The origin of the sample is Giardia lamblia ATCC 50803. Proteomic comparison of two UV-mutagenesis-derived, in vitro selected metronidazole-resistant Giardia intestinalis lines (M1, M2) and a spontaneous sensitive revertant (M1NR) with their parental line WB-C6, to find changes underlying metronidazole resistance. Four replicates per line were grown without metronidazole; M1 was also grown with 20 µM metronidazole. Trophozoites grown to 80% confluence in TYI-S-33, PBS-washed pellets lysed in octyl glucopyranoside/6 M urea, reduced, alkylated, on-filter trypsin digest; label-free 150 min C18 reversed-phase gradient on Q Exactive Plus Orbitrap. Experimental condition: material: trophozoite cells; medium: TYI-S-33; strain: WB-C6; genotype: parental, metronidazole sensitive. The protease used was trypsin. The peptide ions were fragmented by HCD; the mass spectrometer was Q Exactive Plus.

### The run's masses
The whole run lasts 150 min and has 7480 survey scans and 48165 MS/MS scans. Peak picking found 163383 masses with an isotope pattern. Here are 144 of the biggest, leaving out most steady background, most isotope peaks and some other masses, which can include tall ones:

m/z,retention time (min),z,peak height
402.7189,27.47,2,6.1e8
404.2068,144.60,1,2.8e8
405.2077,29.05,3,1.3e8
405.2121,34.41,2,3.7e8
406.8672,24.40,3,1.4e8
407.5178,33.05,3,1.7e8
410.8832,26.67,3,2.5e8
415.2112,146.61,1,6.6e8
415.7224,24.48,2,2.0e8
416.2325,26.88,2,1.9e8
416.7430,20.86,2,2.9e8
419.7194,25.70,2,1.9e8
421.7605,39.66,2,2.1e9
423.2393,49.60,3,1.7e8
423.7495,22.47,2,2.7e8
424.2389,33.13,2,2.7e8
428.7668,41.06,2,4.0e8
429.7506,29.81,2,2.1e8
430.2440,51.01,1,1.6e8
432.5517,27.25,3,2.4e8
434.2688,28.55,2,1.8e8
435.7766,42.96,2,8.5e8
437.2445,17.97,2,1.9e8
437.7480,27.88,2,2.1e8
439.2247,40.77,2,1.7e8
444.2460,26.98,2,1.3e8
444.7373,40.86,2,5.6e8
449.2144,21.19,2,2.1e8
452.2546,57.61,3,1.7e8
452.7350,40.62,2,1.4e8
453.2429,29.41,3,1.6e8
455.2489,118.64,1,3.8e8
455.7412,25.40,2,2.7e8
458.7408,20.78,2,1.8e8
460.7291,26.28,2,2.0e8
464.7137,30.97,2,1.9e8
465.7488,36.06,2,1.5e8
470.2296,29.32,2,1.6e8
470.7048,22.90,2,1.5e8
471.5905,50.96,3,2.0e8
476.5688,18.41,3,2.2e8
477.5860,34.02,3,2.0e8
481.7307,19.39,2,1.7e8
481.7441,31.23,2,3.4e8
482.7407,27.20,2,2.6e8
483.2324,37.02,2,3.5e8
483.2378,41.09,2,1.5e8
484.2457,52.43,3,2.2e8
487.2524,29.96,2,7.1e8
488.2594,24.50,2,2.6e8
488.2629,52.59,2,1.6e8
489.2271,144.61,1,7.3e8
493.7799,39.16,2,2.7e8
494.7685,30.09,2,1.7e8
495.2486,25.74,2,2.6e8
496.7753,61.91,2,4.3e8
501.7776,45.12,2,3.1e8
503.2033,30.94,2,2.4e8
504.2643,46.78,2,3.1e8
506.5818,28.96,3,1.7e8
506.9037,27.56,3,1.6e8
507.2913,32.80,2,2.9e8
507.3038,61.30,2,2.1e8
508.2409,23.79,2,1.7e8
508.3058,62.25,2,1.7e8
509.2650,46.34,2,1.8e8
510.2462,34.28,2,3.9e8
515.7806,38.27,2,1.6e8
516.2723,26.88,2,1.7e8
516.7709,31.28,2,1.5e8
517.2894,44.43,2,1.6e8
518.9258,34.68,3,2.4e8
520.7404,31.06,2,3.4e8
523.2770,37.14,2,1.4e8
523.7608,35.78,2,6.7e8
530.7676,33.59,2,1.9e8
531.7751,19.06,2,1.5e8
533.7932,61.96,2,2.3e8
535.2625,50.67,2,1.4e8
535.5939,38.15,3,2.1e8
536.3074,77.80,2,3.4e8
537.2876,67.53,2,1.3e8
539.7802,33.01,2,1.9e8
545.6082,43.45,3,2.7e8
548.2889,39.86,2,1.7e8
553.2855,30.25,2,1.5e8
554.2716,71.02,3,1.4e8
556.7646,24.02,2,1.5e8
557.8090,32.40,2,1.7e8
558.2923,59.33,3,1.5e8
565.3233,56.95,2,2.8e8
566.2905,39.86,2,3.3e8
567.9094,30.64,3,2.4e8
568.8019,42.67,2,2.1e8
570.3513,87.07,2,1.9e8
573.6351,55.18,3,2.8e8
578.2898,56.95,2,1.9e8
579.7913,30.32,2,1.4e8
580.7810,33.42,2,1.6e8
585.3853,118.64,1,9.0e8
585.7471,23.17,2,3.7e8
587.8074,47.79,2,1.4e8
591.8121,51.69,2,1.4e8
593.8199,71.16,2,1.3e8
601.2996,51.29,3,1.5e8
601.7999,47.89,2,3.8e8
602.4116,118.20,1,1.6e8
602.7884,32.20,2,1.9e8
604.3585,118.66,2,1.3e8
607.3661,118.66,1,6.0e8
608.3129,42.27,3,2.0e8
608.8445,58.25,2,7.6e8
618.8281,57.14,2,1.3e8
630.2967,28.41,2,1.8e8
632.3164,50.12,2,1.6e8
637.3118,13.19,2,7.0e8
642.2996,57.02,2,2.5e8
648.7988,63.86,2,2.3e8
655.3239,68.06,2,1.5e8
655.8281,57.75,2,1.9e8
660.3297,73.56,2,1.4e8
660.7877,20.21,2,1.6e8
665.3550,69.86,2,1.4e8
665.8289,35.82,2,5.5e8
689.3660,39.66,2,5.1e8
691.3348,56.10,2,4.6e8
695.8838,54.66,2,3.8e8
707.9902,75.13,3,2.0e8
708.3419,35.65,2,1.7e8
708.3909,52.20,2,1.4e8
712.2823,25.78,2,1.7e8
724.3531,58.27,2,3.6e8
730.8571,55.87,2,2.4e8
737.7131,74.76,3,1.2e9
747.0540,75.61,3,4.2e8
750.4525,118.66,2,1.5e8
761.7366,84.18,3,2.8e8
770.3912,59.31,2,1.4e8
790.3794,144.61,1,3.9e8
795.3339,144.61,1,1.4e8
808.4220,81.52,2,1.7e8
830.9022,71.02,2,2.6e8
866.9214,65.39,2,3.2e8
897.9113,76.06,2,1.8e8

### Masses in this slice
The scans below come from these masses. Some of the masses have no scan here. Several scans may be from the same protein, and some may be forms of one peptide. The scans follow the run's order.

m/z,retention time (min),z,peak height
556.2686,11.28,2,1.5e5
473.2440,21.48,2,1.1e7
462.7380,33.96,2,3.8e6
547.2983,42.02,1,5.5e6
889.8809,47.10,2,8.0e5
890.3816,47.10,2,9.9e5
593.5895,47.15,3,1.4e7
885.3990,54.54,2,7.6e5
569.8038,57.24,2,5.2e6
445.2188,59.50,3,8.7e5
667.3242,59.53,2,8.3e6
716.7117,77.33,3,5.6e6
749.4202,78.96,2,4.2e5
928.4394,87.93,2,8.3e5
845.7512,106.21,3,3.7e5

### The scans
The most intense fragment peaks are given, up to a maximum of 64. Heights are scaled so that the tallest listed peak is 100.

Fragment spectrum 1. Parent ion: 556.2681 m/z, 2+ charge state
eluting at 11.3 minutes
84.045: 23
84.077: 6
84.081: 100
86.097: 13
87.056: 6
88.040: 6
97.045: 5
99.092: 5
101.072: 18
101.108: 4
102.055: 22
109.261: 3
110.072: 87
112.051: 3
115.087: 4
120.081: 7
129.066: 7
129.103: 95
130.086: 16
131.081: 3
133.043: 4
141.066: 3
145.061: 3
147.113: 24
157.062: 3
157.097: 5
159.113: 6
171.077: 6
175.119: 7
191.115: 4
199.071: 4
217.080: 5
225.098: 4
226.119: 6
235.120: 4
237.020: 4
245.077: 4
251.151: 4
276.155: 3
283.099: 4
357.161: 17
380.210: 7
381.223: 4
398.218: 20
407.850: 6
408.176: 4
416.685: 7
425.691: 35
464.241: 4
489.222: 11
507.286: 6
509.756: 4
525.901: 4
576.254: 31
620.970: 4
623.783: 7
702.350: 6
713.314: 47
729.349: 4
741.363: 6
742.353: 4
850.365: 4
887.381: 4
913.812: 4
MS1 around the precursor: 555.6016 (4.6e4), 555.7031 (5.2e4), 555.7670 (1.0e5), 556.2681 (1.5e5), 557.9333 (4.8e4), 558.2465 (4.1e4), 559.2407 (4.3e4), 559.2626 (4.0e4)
Peaks accounted for:
  175.12 y1 +R
  489.22 y4 +PC[+57.0215]G
  576.25 y5 +S
  713.31 y6 +H
  357.16 y6(2+)
  850.37 y7 +H
  425.69 y7(2+)
  398.22 b3 +FLH
  416.69 y7-18(2+)
  380.21 b3-18
  86.10 L/I immonium
  110.07 H immonium
  120.08 F immonium
  133.04 C(cam) immonium
Top candidate: FLHHSPC[+57.0215]GR picked at isotope +1
Confidence in the match: very strong
Protein: Uncharacterized protein (GL50803_002107, A8BH97)

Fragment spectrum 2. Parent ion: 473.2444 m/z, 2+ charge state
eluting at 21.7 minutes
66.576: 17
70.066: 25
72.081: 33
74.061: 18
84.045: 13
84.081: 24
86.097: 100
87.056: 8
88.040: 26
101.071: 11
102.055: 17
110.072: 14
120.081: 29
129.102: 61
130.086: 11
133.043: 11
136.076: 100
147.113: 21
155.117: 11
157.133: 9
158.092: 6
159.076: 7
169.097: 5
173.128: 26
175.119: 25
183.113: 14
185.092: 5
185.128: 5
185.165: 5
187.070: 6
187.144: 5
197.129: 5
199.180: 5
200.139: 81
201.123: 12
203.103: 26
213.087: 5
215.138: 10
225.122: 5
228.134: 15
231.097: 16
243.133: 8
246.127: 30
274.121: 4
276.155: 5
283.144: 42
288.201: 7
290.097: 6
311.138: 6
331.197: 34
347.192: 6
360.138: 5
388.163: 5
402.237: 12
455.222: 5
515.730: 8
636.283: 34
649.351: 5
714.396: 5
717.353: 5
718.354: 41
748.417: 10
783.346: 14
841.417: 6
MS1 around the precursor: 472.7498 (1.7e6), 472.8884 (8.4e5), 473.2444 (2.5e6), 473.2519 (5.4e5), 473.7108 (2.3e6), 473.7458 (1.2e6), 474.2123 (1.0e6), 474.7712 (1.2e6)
Peaks accounted for:
  147.11 y1 +K
  331.20 y3 +PS
  402.24 y4 +A
  718.35 y7 +GC[+57.0215]V
  228.13 b2 +NI
  129.10 y1-18
  130.09 y1-17
  87.06 a1
  200.14 a2
  388.16 int(GC[+57.0215]VA)
  70.07 P immonium
  72.08 V immonium
  84.08 K-17 immonium
  86.10 L/I immonium
  133.04 C(cam) immonium
Top candidate: NIGC[+57.0215]VAPSK
Confidence in the match: very strong
Protein: Uncharacterized protein (GL50803_002107, A8BH97)

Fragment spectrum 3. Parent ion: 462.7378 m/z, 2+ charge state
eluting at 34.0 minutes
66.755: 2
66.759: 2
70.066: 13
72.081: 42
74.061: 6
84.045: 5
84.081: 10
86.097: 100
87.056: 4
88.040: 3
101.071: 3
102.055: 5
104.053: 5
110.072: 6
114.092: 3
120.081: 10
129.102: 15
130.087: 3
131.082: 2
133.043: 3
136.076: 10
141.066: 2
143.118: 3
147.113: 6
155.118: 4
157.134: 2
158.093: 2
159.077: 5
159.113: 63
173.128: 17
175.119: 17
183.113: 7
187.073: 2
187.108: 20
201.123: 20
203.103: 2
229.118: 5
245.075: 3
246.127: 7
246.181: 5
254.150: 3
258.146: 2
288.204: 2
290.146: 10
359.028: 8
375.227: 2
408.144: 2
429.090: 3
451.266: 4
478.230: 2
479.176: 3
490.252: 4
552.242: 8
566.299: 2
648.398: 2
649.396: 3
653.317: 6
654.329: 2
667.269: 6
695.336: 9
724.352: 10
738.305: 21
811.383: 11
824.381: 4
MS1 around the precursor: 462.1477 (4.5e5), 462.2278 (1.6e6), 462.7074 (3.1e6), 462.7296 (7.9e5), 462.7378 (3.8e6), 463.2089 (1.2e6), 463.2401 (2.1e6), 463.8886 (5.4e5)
Peaks accounted for:
  147.11 y1 +K
  246.18 y2 +V
  375.23 y3 +E
  490.25 y4 +D
  653.32 y5 +Y
  724.35 y6 +A
  811.38 y7 +S
  201.12 b2 +LS
  129.10 y1-18
  130.09 y1-17
  183.11 b2-18
  254.15 b3-18
  173.13 a2
  131.08 int(SA-28)
  141.07 int(SA-18)
  159.08 int(SA)
  229.12 int(EV)
  245.08 int(DE)
  479.18 int(AYDE)
  72.08 V immonium
  84.05 E-18 immonium
  84.08 K-17 immonium
  86.10 L/I immonium
  88.04 D immonium
  102.06 E immonium
  136.08 Y immonium
Top candidate: LSAYDEVK
Confidence in the match: very strong
Protein: Uncharacterized protein (GL50803_002107, A8BH97)

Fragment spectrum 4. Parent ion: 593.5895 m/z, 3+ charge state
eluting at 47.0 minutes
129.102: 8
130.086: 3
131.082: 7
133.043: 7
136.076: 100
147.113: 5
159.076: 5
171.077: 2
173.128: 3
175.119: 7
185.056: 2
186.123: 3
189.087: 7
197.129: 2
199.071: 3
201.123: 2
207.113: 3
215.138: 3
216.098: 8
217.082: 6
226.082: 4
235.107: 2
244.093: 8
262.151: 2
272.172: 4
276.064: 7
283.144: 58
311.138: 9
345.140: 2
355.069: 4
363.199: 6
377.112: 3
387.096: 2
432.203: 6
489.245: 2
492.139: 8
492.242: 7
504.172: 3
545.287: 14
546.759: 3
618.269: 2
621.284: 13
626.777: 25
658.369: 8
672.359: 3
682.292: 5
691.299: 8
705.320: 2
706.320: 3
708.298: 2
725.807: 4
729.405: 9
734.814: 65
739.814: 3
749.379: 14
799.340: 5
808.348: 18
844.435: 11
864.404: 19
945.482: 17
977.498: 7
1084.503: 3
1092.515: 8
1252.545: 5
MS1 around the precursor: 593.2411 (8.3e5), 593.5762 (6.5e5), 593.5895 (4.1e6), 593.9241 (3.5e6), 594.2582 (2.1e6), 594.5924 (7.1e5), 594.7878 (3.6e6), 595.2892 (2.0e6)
Peaks accounted for:
  175.12 y1 +R
  262.15 y2 +S
  363.20 y3 +T
  492.24 y4 +E
  621.28 y5 +E
  749.38 y6 +K
  864.40 y7 +D
  489.25 y8(2+) +I
  1092.52 y9 +D
  546.76 y9(2+)
  1252.55 y10 +C[+57.0215]
  626.78 y10(2+)
  691.30 y11(2+) +E
  734.81 y12(2+) +S
  808.35 y13(2+) +F
  311.14 b2 +YF
  618.27 y10-17(2+)
  682.29 y11-18(2+)
  725.81 y12-18(2+)
  799.34 y13-18(2+)
  283.14 a2
  171.08 int(TS-18)
  189.09 int(TS)
  199.07 int(SE-18)
  207.11 int(FS-28)
  217.08 int(SE)
  235.11 int(FS)
  276.06 int(C[+57.0215]D)
  377.11 int(SEC[+57.0215])
  492.14 int(SEC[+57.0215]D)
  504.17 int(C[+57.0215]DID)
  133.04 C(cam) immonium
  136.08 Y immonium
Top candidate: YFSEC[+57.0215]DIDKEETSR
Confidence in the match: very strong
Protein: Uncharacterized protein (GL50803_002107, A8BH97)

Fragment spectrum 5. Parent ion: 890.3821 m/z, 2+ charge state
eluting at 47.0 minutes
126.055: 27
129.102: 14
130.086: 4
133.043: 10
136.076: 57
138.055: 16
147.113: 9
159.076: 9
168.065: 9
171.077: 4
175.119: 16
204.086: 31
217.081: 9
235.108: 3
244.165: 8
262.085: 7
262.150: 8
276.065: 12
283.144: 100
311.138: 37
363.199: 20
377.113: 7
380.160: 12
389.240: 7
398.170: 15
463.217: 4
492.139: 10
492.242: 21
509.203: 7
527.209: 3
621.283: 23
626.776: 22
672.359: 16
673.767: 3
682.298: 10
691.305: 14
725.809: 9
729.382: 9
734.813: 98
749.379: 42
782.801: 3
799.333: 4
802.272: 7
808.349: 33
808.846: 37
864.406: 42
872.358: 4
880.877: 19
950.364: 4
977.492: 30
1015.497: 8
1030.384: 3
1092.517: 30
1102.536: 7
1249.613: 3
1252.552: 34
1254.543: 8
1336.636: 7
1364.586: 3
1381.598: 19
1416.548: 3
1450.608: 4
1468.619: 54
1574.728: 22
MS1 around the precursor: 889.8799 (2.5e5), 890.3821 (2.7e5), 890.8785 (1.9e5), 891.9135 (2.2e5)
Peaks accounted for:
  175.12 y1 +R
  262.15 y2 +S
  363.20 y3 +T
  492.24 y4 +E
  621.28 y5 +E
  749.38 y6 +K
  864.41 y7 +D
  977.49 y8 +I
  1092.52 y9 +D
  1252.55 y10 +C[+57.0215]
  626.78 y10(2+)
  1381.60 y11 +E
  691.31 y11(2+)
  1468.62 y12 +S
  734.81 y12(2+)
  808.35 y13(2+) +F
  311.14 b2 +YF
  398.17 b3 +S
  527.21 b4 +E
  802.27 b6 +C[+57.0215]D
  1030.38 b8 +ID
  1416.55 b11 +KEE
  682.30 y11-18(2+)
  1450.61 y12-18
  725.81 y12-18(2+)
  380.16 b3-18
  509.20 b4-18
  283.14 a2
  880.88 parent-18(2+)
  217.08 int(SE)
  235.11 int(FS)
  276.07 int(C[+57.0215]D)
  377.11 int(SEC[+57.0215])
  492.14 int(SEC[+57.0215]D)
  133.04 C(cam) immonium
  136.08 Y immonium
  808.85 y13(2+)+i
Top candidate: YFSEC[+57.0215]DIDKEETSR picked at isotope +1
Confidence in the match: very strong
Protein: Uncharacterized protein (GL50803_002107, A8BH97)

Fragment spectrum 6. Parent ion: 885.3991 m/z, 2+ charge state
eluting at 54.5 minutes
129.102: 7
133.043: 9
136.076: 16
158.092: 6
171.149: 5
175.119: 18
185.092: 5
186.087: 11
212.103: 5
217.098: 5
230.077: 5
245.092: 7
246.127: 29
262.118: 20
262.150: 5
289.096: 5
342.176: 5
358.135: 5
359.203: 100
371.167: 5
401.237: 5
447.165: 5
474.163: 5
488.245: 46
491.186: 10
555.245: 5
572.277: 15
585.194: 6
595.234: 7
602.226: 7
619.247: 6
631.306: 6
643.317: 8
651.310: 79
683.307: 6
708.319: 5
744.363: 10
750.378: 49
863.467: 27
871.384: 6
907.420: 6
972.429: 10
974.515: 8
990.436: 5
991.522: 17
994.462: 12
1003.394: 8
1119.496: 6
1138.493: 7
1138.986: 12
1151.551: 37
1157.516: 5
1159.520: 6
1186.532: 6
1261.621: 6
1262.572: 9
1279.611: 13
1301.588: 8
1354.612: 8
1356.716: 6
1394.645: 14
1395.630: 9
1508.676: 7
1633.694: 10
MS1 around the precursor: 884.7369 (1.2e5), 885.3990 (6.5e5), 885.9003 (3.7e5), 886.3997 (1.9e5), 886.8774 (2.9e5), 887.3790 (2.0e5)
Peaks accounted for:
  175.12 y1 +R
  262.15 y2 +S
  359.20 y3 +P
  488.25 y4 +E
  651.31 y5 +Y
  750.38 y6 +V
  863.47 y7 +L
  991.52 y8 +Q
  1151.55 y9 +C[+57.0215]
  1279.61 y10 +Q
  1394.65 y11 +D
  262.12 b2 +FN
  491.19 b4 +ND
  619.25 b5 +Q
  1119.50 b9
  158.09 y1-17
  342.18 y3-17
  1262.57 y10-17
  631.31 y10-18(2+)
  245.09 b2-17
  474.16 b4-17
  602.23 b5-17
  1003.39 b8-17
  185.09 int(PS)
  230.08 int(ND)
  289.10 int(QC[+57.0215])
  358.14 int(NDQ)
  133.04 C(cam) immonium
  136.08 Y immonium
Top candidate: FNNDQC[+57.0215]QLVYEPSR
Confidence in the match: very strong
Protein: Uncharacterized protein (GL50803_002107, A8BH97)

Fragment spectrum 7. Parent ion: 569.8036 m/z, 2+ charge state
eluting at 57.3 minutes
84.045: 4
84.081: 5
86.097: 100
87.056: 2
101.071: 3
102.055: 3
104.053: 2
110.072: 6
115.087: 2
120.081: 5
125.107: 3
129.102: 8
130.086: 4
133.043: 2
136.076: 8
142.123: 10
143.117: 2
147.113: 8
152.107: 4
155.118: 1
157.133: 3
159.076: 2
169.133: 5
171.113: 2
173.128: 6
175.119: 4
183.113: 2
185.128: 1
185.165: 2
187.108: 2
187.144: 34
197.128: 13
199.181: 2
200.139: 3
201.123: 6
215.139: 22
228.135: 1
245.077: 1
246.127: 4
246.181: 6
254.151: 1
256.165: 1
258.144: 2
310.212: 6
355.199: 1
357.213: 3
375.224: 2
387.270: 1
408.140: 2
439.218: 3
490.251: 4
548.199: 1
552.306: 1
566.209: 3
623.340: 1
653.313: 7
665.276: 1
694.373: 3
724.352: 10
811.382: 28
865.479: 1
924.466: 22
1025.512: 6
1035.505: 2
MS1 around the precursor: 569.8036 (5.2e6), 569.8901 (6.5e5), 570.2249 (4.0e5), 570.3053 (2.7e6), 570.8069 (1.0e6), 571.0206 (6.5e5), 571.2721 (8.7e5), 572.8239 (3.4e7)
Against scan 3, the neutral mass is about 214.13 Da heavier. The peaks in common include scan 3's y1, y2, y3, y4, y5, y6 and y7.
Peaks accounted for:
  147.11 y1 +K
  246.18 y2 +V
  375.22 y3 +E
  490.25 y4 +D
  653.31 y5 +Y
  724.35 y6 +A
  811.38 y7 +S
  924.47 y8 +L
  1025.51 y9 +T
  215.14 b2 +LT
  129.10 y1-18
  130.09 y1-17
  357.21 y3-18
  197.13 b2-18
  310.21 b3-18
  187.14 a2
  159.08 int(SA)
  173.13 int(LS-28)
  183.11 int(LS-18)
  201.12 int(LS)
  245.08 int(DE)
  408.14 int(YDE)
  84.05 E-18 immonium
  84.08 K-17 immonium
  86.10 L/I immonium
  102.06 E immonium
  136.08 Y immonium
Top candidate: LTLSAYDEVK
Confidence in the match: very strong
Protein: Uncharacterized protein (GL50803_002107, A8BH97)

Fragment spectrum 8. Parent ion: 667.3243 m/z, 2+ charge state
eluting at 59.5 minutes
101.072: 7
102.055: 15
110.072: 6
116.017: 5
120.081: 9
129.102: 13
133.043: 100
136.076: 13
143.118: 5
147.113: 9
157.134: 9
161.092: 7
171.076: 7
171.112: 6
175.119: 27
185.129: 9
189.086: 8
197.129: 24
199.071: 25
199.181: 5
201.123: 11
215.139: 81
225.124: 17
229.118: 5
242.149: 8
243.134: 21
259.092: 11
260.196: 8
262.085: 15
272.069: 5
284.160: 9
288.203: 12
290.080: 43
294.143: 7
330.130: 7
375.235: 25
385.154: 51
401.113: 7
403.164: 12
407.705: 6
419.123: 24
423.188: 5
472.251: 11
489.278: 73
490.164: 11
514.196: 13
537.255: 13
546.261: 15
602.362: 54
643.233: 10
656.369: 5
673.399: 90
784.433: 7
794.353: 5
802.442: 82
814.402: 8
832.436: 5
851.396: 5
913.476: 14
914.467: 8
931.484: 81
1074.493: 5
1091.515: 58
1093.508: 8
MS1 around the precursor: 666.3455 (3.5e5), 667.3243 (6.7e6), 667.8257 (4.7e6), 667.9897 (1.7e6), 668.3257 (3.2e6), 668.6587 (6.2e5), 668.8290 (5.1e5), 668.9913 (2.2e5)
Peaks accounted for:
  175.12 y1 +R
  288.20 y2 +I
  375.24 y3 +S
  489.28 y4 +N
  602.36 y5 +I
  673.40 y6 +A
  802.44 y7 +E
  931.48 y8 +E
  1091.52 y9 +C[+57.0215]
  546.26 y9(2+)
  243.13 b2 +EL
  403.16 b3 +C[+57.0215]
  472.25 y4-17
  656.37 y6-17
  784.43 y7-18
  913.48 y8-18
  1074.49 y9-17
  537.26 y9-18(2+)
  225.12 b2-18
  385.15 b3-18
  514.20 b4-18
  643.23 b5-18
  102.06 a1
  215.14 a2
  157.13 int(AI-28)
  185.13 int(AI)
  201.12 int(SI)
  259.09 int(EE)
  262.09 int(C[+57.0215]E-28)
  272.07 int(C[+57.0215]E-18)
  290.08 int(C[+57.0215]E)
  330.13 int(EEA)
  401.11 int(C[+57.0215]EE-18)
  419.12 int(C[+57.0215]EE)
  133.04 C(cam) immonium
Top candidate: ELC[+57.0215]EEAINSIR
Confidence in the match: very strong
Protein: Uncharacterized protein (GL50803_002107, A8BH97)

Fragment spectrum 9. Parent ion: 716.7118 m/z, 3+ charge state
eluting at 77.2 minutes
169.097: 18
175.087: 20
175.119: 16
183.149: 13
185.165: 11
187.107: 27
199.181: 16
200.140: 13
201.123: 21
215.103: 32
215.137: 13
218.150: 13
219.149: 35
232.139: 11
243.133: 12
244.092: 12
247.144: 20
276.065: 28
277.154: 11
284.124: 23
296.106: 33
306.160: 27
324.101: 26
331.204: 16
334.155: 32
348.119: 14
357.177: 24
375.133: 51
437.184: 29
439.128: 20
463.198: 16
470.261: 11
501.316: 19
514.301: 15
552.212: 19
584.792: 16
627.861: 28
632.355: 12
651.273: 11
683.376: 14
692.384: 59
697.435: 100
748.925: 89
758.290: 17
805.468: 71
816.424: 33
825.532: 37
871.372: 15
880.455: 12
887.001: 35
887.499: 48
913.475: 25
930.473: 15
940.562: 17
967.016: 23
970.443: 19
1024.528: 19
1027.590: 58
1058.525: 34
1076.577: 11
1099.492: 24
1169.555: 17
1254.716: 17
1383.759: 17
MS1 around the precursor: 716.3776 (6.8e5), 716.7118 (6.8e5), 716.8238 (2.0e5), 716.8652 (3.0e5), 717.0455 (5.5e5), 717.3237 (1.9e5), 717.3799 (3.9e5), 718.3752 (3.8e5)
Peaks accounted for:
  175.12 y1 +R
  232.14 y2 +G
  501.32 y5 +AVV
  697.44 y7 +PV
  825.53 y8 +K
  940.56 y9 +D
  1027.59 y10 +S
  514.30 y10(2+)
  1254.72 y12 +NI
  627.86 y12(2+)
  1383.76 y13 +E
  692.38 y13(2+)
  748.93 y14(2+) +I
  805.47 y15(2+) +L
  887.00 y16(2+) +Y
  967.02 y17(2+) +C[+57.0215]
  1024.53 y18(2+) +D
  215.10 b2 +VD
  375.13 b3 +C[+57.0215]
  683.38 y13-18(2+)
  187.11 a2
  201.12 int(IS)
  215.14 int(IE-28)
  243.13 int(IE)
  244.09 int(EN)
  276.07 int(DC[+57.0215])
  277.15 int(YL)
  296.11 int(C[+57.0215]Y-28)
  324.10 int(C[+57.0215]Y)
  357.18 int(IEN)
  437.18 int(C[+57.0215]YL)
  439.13 int(DC[+57.0215]Y)
  470.26 int(LIEN)
  552.21 int(DC[+57.0215]YL)
  887.50 y16(2+)+i
Top candidate: VDC[+57.0215]YLIENISDKPVAVVGR picked at isotope +1
Confidence in the match: very strong
Protein: Uncharacterized protein (GL50803_002107, A8BH97)

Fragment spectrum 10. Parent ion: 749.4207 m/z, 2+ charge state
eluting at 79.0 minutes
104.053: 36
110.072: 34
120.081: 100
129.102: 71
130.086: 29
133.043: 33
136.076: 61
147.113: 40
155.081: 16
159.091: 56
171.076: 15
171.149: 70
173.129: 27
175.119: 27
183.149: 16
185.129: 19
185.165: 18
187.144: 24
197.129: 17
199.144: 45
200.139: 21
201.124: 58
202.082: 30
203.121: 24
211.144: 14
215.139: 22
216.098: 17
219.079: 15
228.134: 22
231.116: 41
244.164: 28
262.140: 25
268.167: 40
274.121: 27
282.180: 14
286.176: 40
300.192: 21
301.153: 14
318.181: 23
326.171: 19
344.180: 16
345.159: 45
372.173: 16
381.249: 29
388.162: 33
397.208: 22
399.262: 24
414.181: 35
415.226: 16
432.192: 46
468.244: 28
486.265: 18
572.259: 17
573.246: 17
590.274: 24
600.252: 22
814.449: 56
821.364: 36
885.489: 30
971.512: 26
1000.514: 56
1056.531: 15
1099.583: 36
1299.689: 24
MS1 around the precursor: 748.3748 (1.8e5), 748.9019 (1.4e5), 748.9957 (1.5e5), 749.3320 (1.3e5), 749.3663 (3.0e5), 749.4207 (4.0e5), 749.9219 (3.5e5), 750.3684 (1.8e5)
Peaks accounted for:
  147.11 y1 +K
  244.16 y2 +P
  814.45 y7
  885.49 y8 +A
  1000.51 y9 +D
  1099.58 y10 +V
  1299.69 y12 +SL
  199.14 b2 +VV
  286.18 b3 +S
  399.26 b4 +L
  129.10 y1-18
  130.09 y1-17
  268.17 b3-18
  381.25 b4-18
  171.15 a2
  282.18 int(API)
  300.19 int(VSL)
  397.21 int(DAPI)
  133.04 C(cam) immonium
Top candidate: VVSLVDAPISC[+57.0215]LPK
Confidence in the match: very strong
Protein: Uncharacterized protein (GL50803_002107, A8BH97)

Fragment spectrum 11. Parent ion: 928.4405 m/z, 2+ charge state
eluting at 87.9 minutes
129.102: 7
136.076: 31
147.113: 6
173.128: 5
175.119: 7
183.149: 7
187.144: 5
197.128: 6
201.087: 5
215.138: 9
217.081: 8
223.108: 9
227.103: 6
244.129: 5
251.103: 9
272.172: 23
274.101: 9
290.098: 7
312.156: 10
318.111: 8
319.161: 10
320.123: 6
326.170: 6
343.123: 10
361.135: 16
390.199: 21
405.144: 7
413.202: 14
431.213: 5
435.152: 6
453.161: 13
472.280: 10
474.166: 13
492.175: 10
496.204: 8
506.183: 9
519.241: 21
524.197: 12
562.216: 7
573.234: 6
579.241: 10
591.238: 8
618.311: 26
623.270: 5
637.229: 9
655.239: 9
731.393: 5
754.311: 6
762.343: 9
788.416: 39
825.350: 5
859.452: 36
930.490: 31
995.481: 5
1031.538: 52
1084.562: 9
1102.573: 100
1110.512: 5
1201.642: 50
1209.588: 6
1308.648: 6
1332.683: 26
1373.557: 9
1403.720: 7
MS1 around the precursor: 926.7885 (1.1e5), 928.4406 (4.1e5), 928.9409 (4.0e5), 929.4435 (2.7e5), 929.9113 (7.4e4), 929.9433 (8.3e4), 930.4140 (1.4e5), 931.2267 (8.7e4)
Peaks accounted for:
  147.11 y1 +K
  319.16 y3 +GD
  390.20 y4 +A
  519.24 y5 +E
  618.31 y6 +V
  731.39 y7 +I
  788.42 y8 +G
  859.45 y9 +A
  930.49 y10 +A
  1031.54 y11 +T
  1102.57 y12 +A
  1201.64 y13 +V
  1332.68 y14 +M
  1403.72 y15 +A
  251.10 b2 +YS
  453.16 b4 +SD
  524.20 b5 +A
  655.24 b6 +M
  754.31 b7 +V
  825.35 b8 +A
  129.10 y1-18
  244.13 y2-18
  1084.56 y12-18
  320.12 b3-18
  435.15 b4-18
  506.18 b5-18
  637.23 b6-18
  223.11 a2
  496.20 a5
  201.09 int(EA)
  274.10 int(SDA)
  290.10 int(SSD)
  318.11 int(DAM)
  361.14 int(SSDA)
  405.14 int(SDAM)
  136.08 Y immonium
Top candidate: YSSDAMVATAAGIVEAGDK
Confidence in the match: very strong
Protein: Uncharacterized protein (GL50803_002107, A8BH97)

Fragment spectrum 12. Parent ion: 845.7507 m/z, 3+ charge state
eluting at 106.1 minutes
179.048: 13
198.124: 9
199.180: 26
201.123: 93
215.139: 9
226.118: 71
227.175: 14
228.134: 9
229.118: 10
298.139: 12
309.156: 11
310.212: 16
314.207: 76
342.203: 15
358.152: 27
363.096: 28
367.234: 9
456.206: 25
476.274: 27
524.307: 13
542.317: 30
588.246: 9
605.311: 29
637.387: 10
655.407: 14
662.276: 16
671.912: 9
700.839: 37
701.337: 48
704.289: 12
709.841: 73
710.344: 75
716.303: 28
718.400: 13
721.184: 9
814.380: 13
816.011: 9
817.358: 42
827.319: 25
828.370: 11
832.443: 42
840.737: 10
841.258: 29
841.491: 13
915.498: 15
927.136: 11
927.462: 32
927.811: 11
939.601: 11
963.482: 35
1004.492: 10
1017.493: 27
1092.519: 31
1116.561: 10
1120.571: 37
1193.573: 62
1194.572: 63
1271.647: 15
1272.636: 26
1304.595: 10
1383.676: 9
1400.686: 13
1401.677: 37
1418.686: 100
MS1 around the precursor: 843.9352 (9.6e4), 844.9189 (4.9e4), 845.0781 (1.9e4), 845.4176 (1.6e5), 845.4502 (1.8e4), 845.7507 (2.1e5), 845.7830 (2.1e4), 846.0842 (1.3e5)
Peaks accounted for:
  476.27 y4
  605.31 y5 +E
  718.40 y6 +I
  832.44 y7 +N
  963.48 y8 +M
  1092.52 y9 +E
  1193.57 y10 +T
  1418.69 y12 +PQ
  709.84 y12(2+)
  201.12 b2 +SL
  314.21 b3 +I
  542.32 b5 +ID
  655.41 b6 +L
  1017.49 b9 +C[+57.0215]SD
  1116.56 b10 +V
  1304.60 y11-17
  1400.69 y12-18
  1401.68 y12-17
  700.84 y12-18(2+)
  701.34 y12-17(2+)
  524.31 b5-18
  637.39 b6-18
  198.12 int(PQ-28)
  199.18 int(LI-28)
  226.12 int(PQ)
  227.18 int(LI)
  228.13 int(NI)
  229.12 int(ID)
  342.20 int(IID)
  363.10 int(C[+57.0215]SD)
  456.21 int(PQTE)
  710.34 y12(2+)+i
  1194.57 y10+i
Top candidate: SLIIDLC[+57.0215]SDVPQTEMNIESLEK picked at isotope +1
Confidence in the match: very strong
Protein: Uncharacterized protein (GL50803_002107, A8BH97)

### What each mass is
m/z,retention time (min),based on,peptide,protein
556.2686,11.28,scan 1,FLHHSPC[+57.0215]GR picked at isotope +1,Uncharacterized protein (A8BH97)
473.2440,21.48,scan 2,NIGC[+57.0215]VAPSK,Uncharacterized protein (A8BH97)
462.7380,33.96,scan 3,LSAYDEVK,Uncharacterized protein (A8BH97)
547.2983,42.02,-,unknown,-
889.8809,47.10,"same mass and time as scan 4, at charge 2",YFSEC[+57.0215]DIDKEETSR,Uncharacterized protein (A8BH97)
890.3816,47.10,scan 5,YFSEC[+57.0215]DIDKEETSR picked at isotope +1,Uncharacterized protein (A8BH97)
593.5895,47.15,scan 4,YFSEC[+57.0215]DIDKEETSR,Uncharacterized protein (A8BH97)
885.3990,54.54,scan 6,FNNDQC[+57.0215]QLVYEPSR,Uncharacterized protein (A8BH97)
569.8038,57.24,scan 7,LTLSAYDEVK,Uncharacterized protein (A8BH97)
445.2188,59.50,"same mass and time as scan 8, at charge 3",ELC[+57.0215]EEAINSIR,Uncharacterized protein (A8BH97)
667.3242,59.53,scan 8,ELC[+57.0215]EEAINSIR,Uncharacterized protein (A8BH97)
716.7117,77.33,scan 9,VDC[+57.0215]YLIENISDKPVAVVGR picked at isotope +1,Uncharacterized protein (A8BH97)
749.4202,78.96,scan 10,VVSLVDAPISC[+57.0215]LPK,Uncharacterized protein (A8BH97)
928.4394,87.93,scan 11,YSSDAMVATAAGIVEAGDK,Uncharacterized protein (A8BH97)
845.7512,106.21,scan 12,SLIIDLC[+57.0215]SDVPQTEMNIESLEK picked at isotope +1,Uncharacterized protein (A8BH97)

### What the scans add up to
- Scans 1, 2, 3, 4, 5, 6, 7, 8, 9, 10, 11 and 12: 11 peptides of Uncharacterized protein (GL50803_002107, A8BH97). These scans cover residues 44-54, 103-144, 158-193, 225-252, 267-280 and 311-320 of its 328 residues.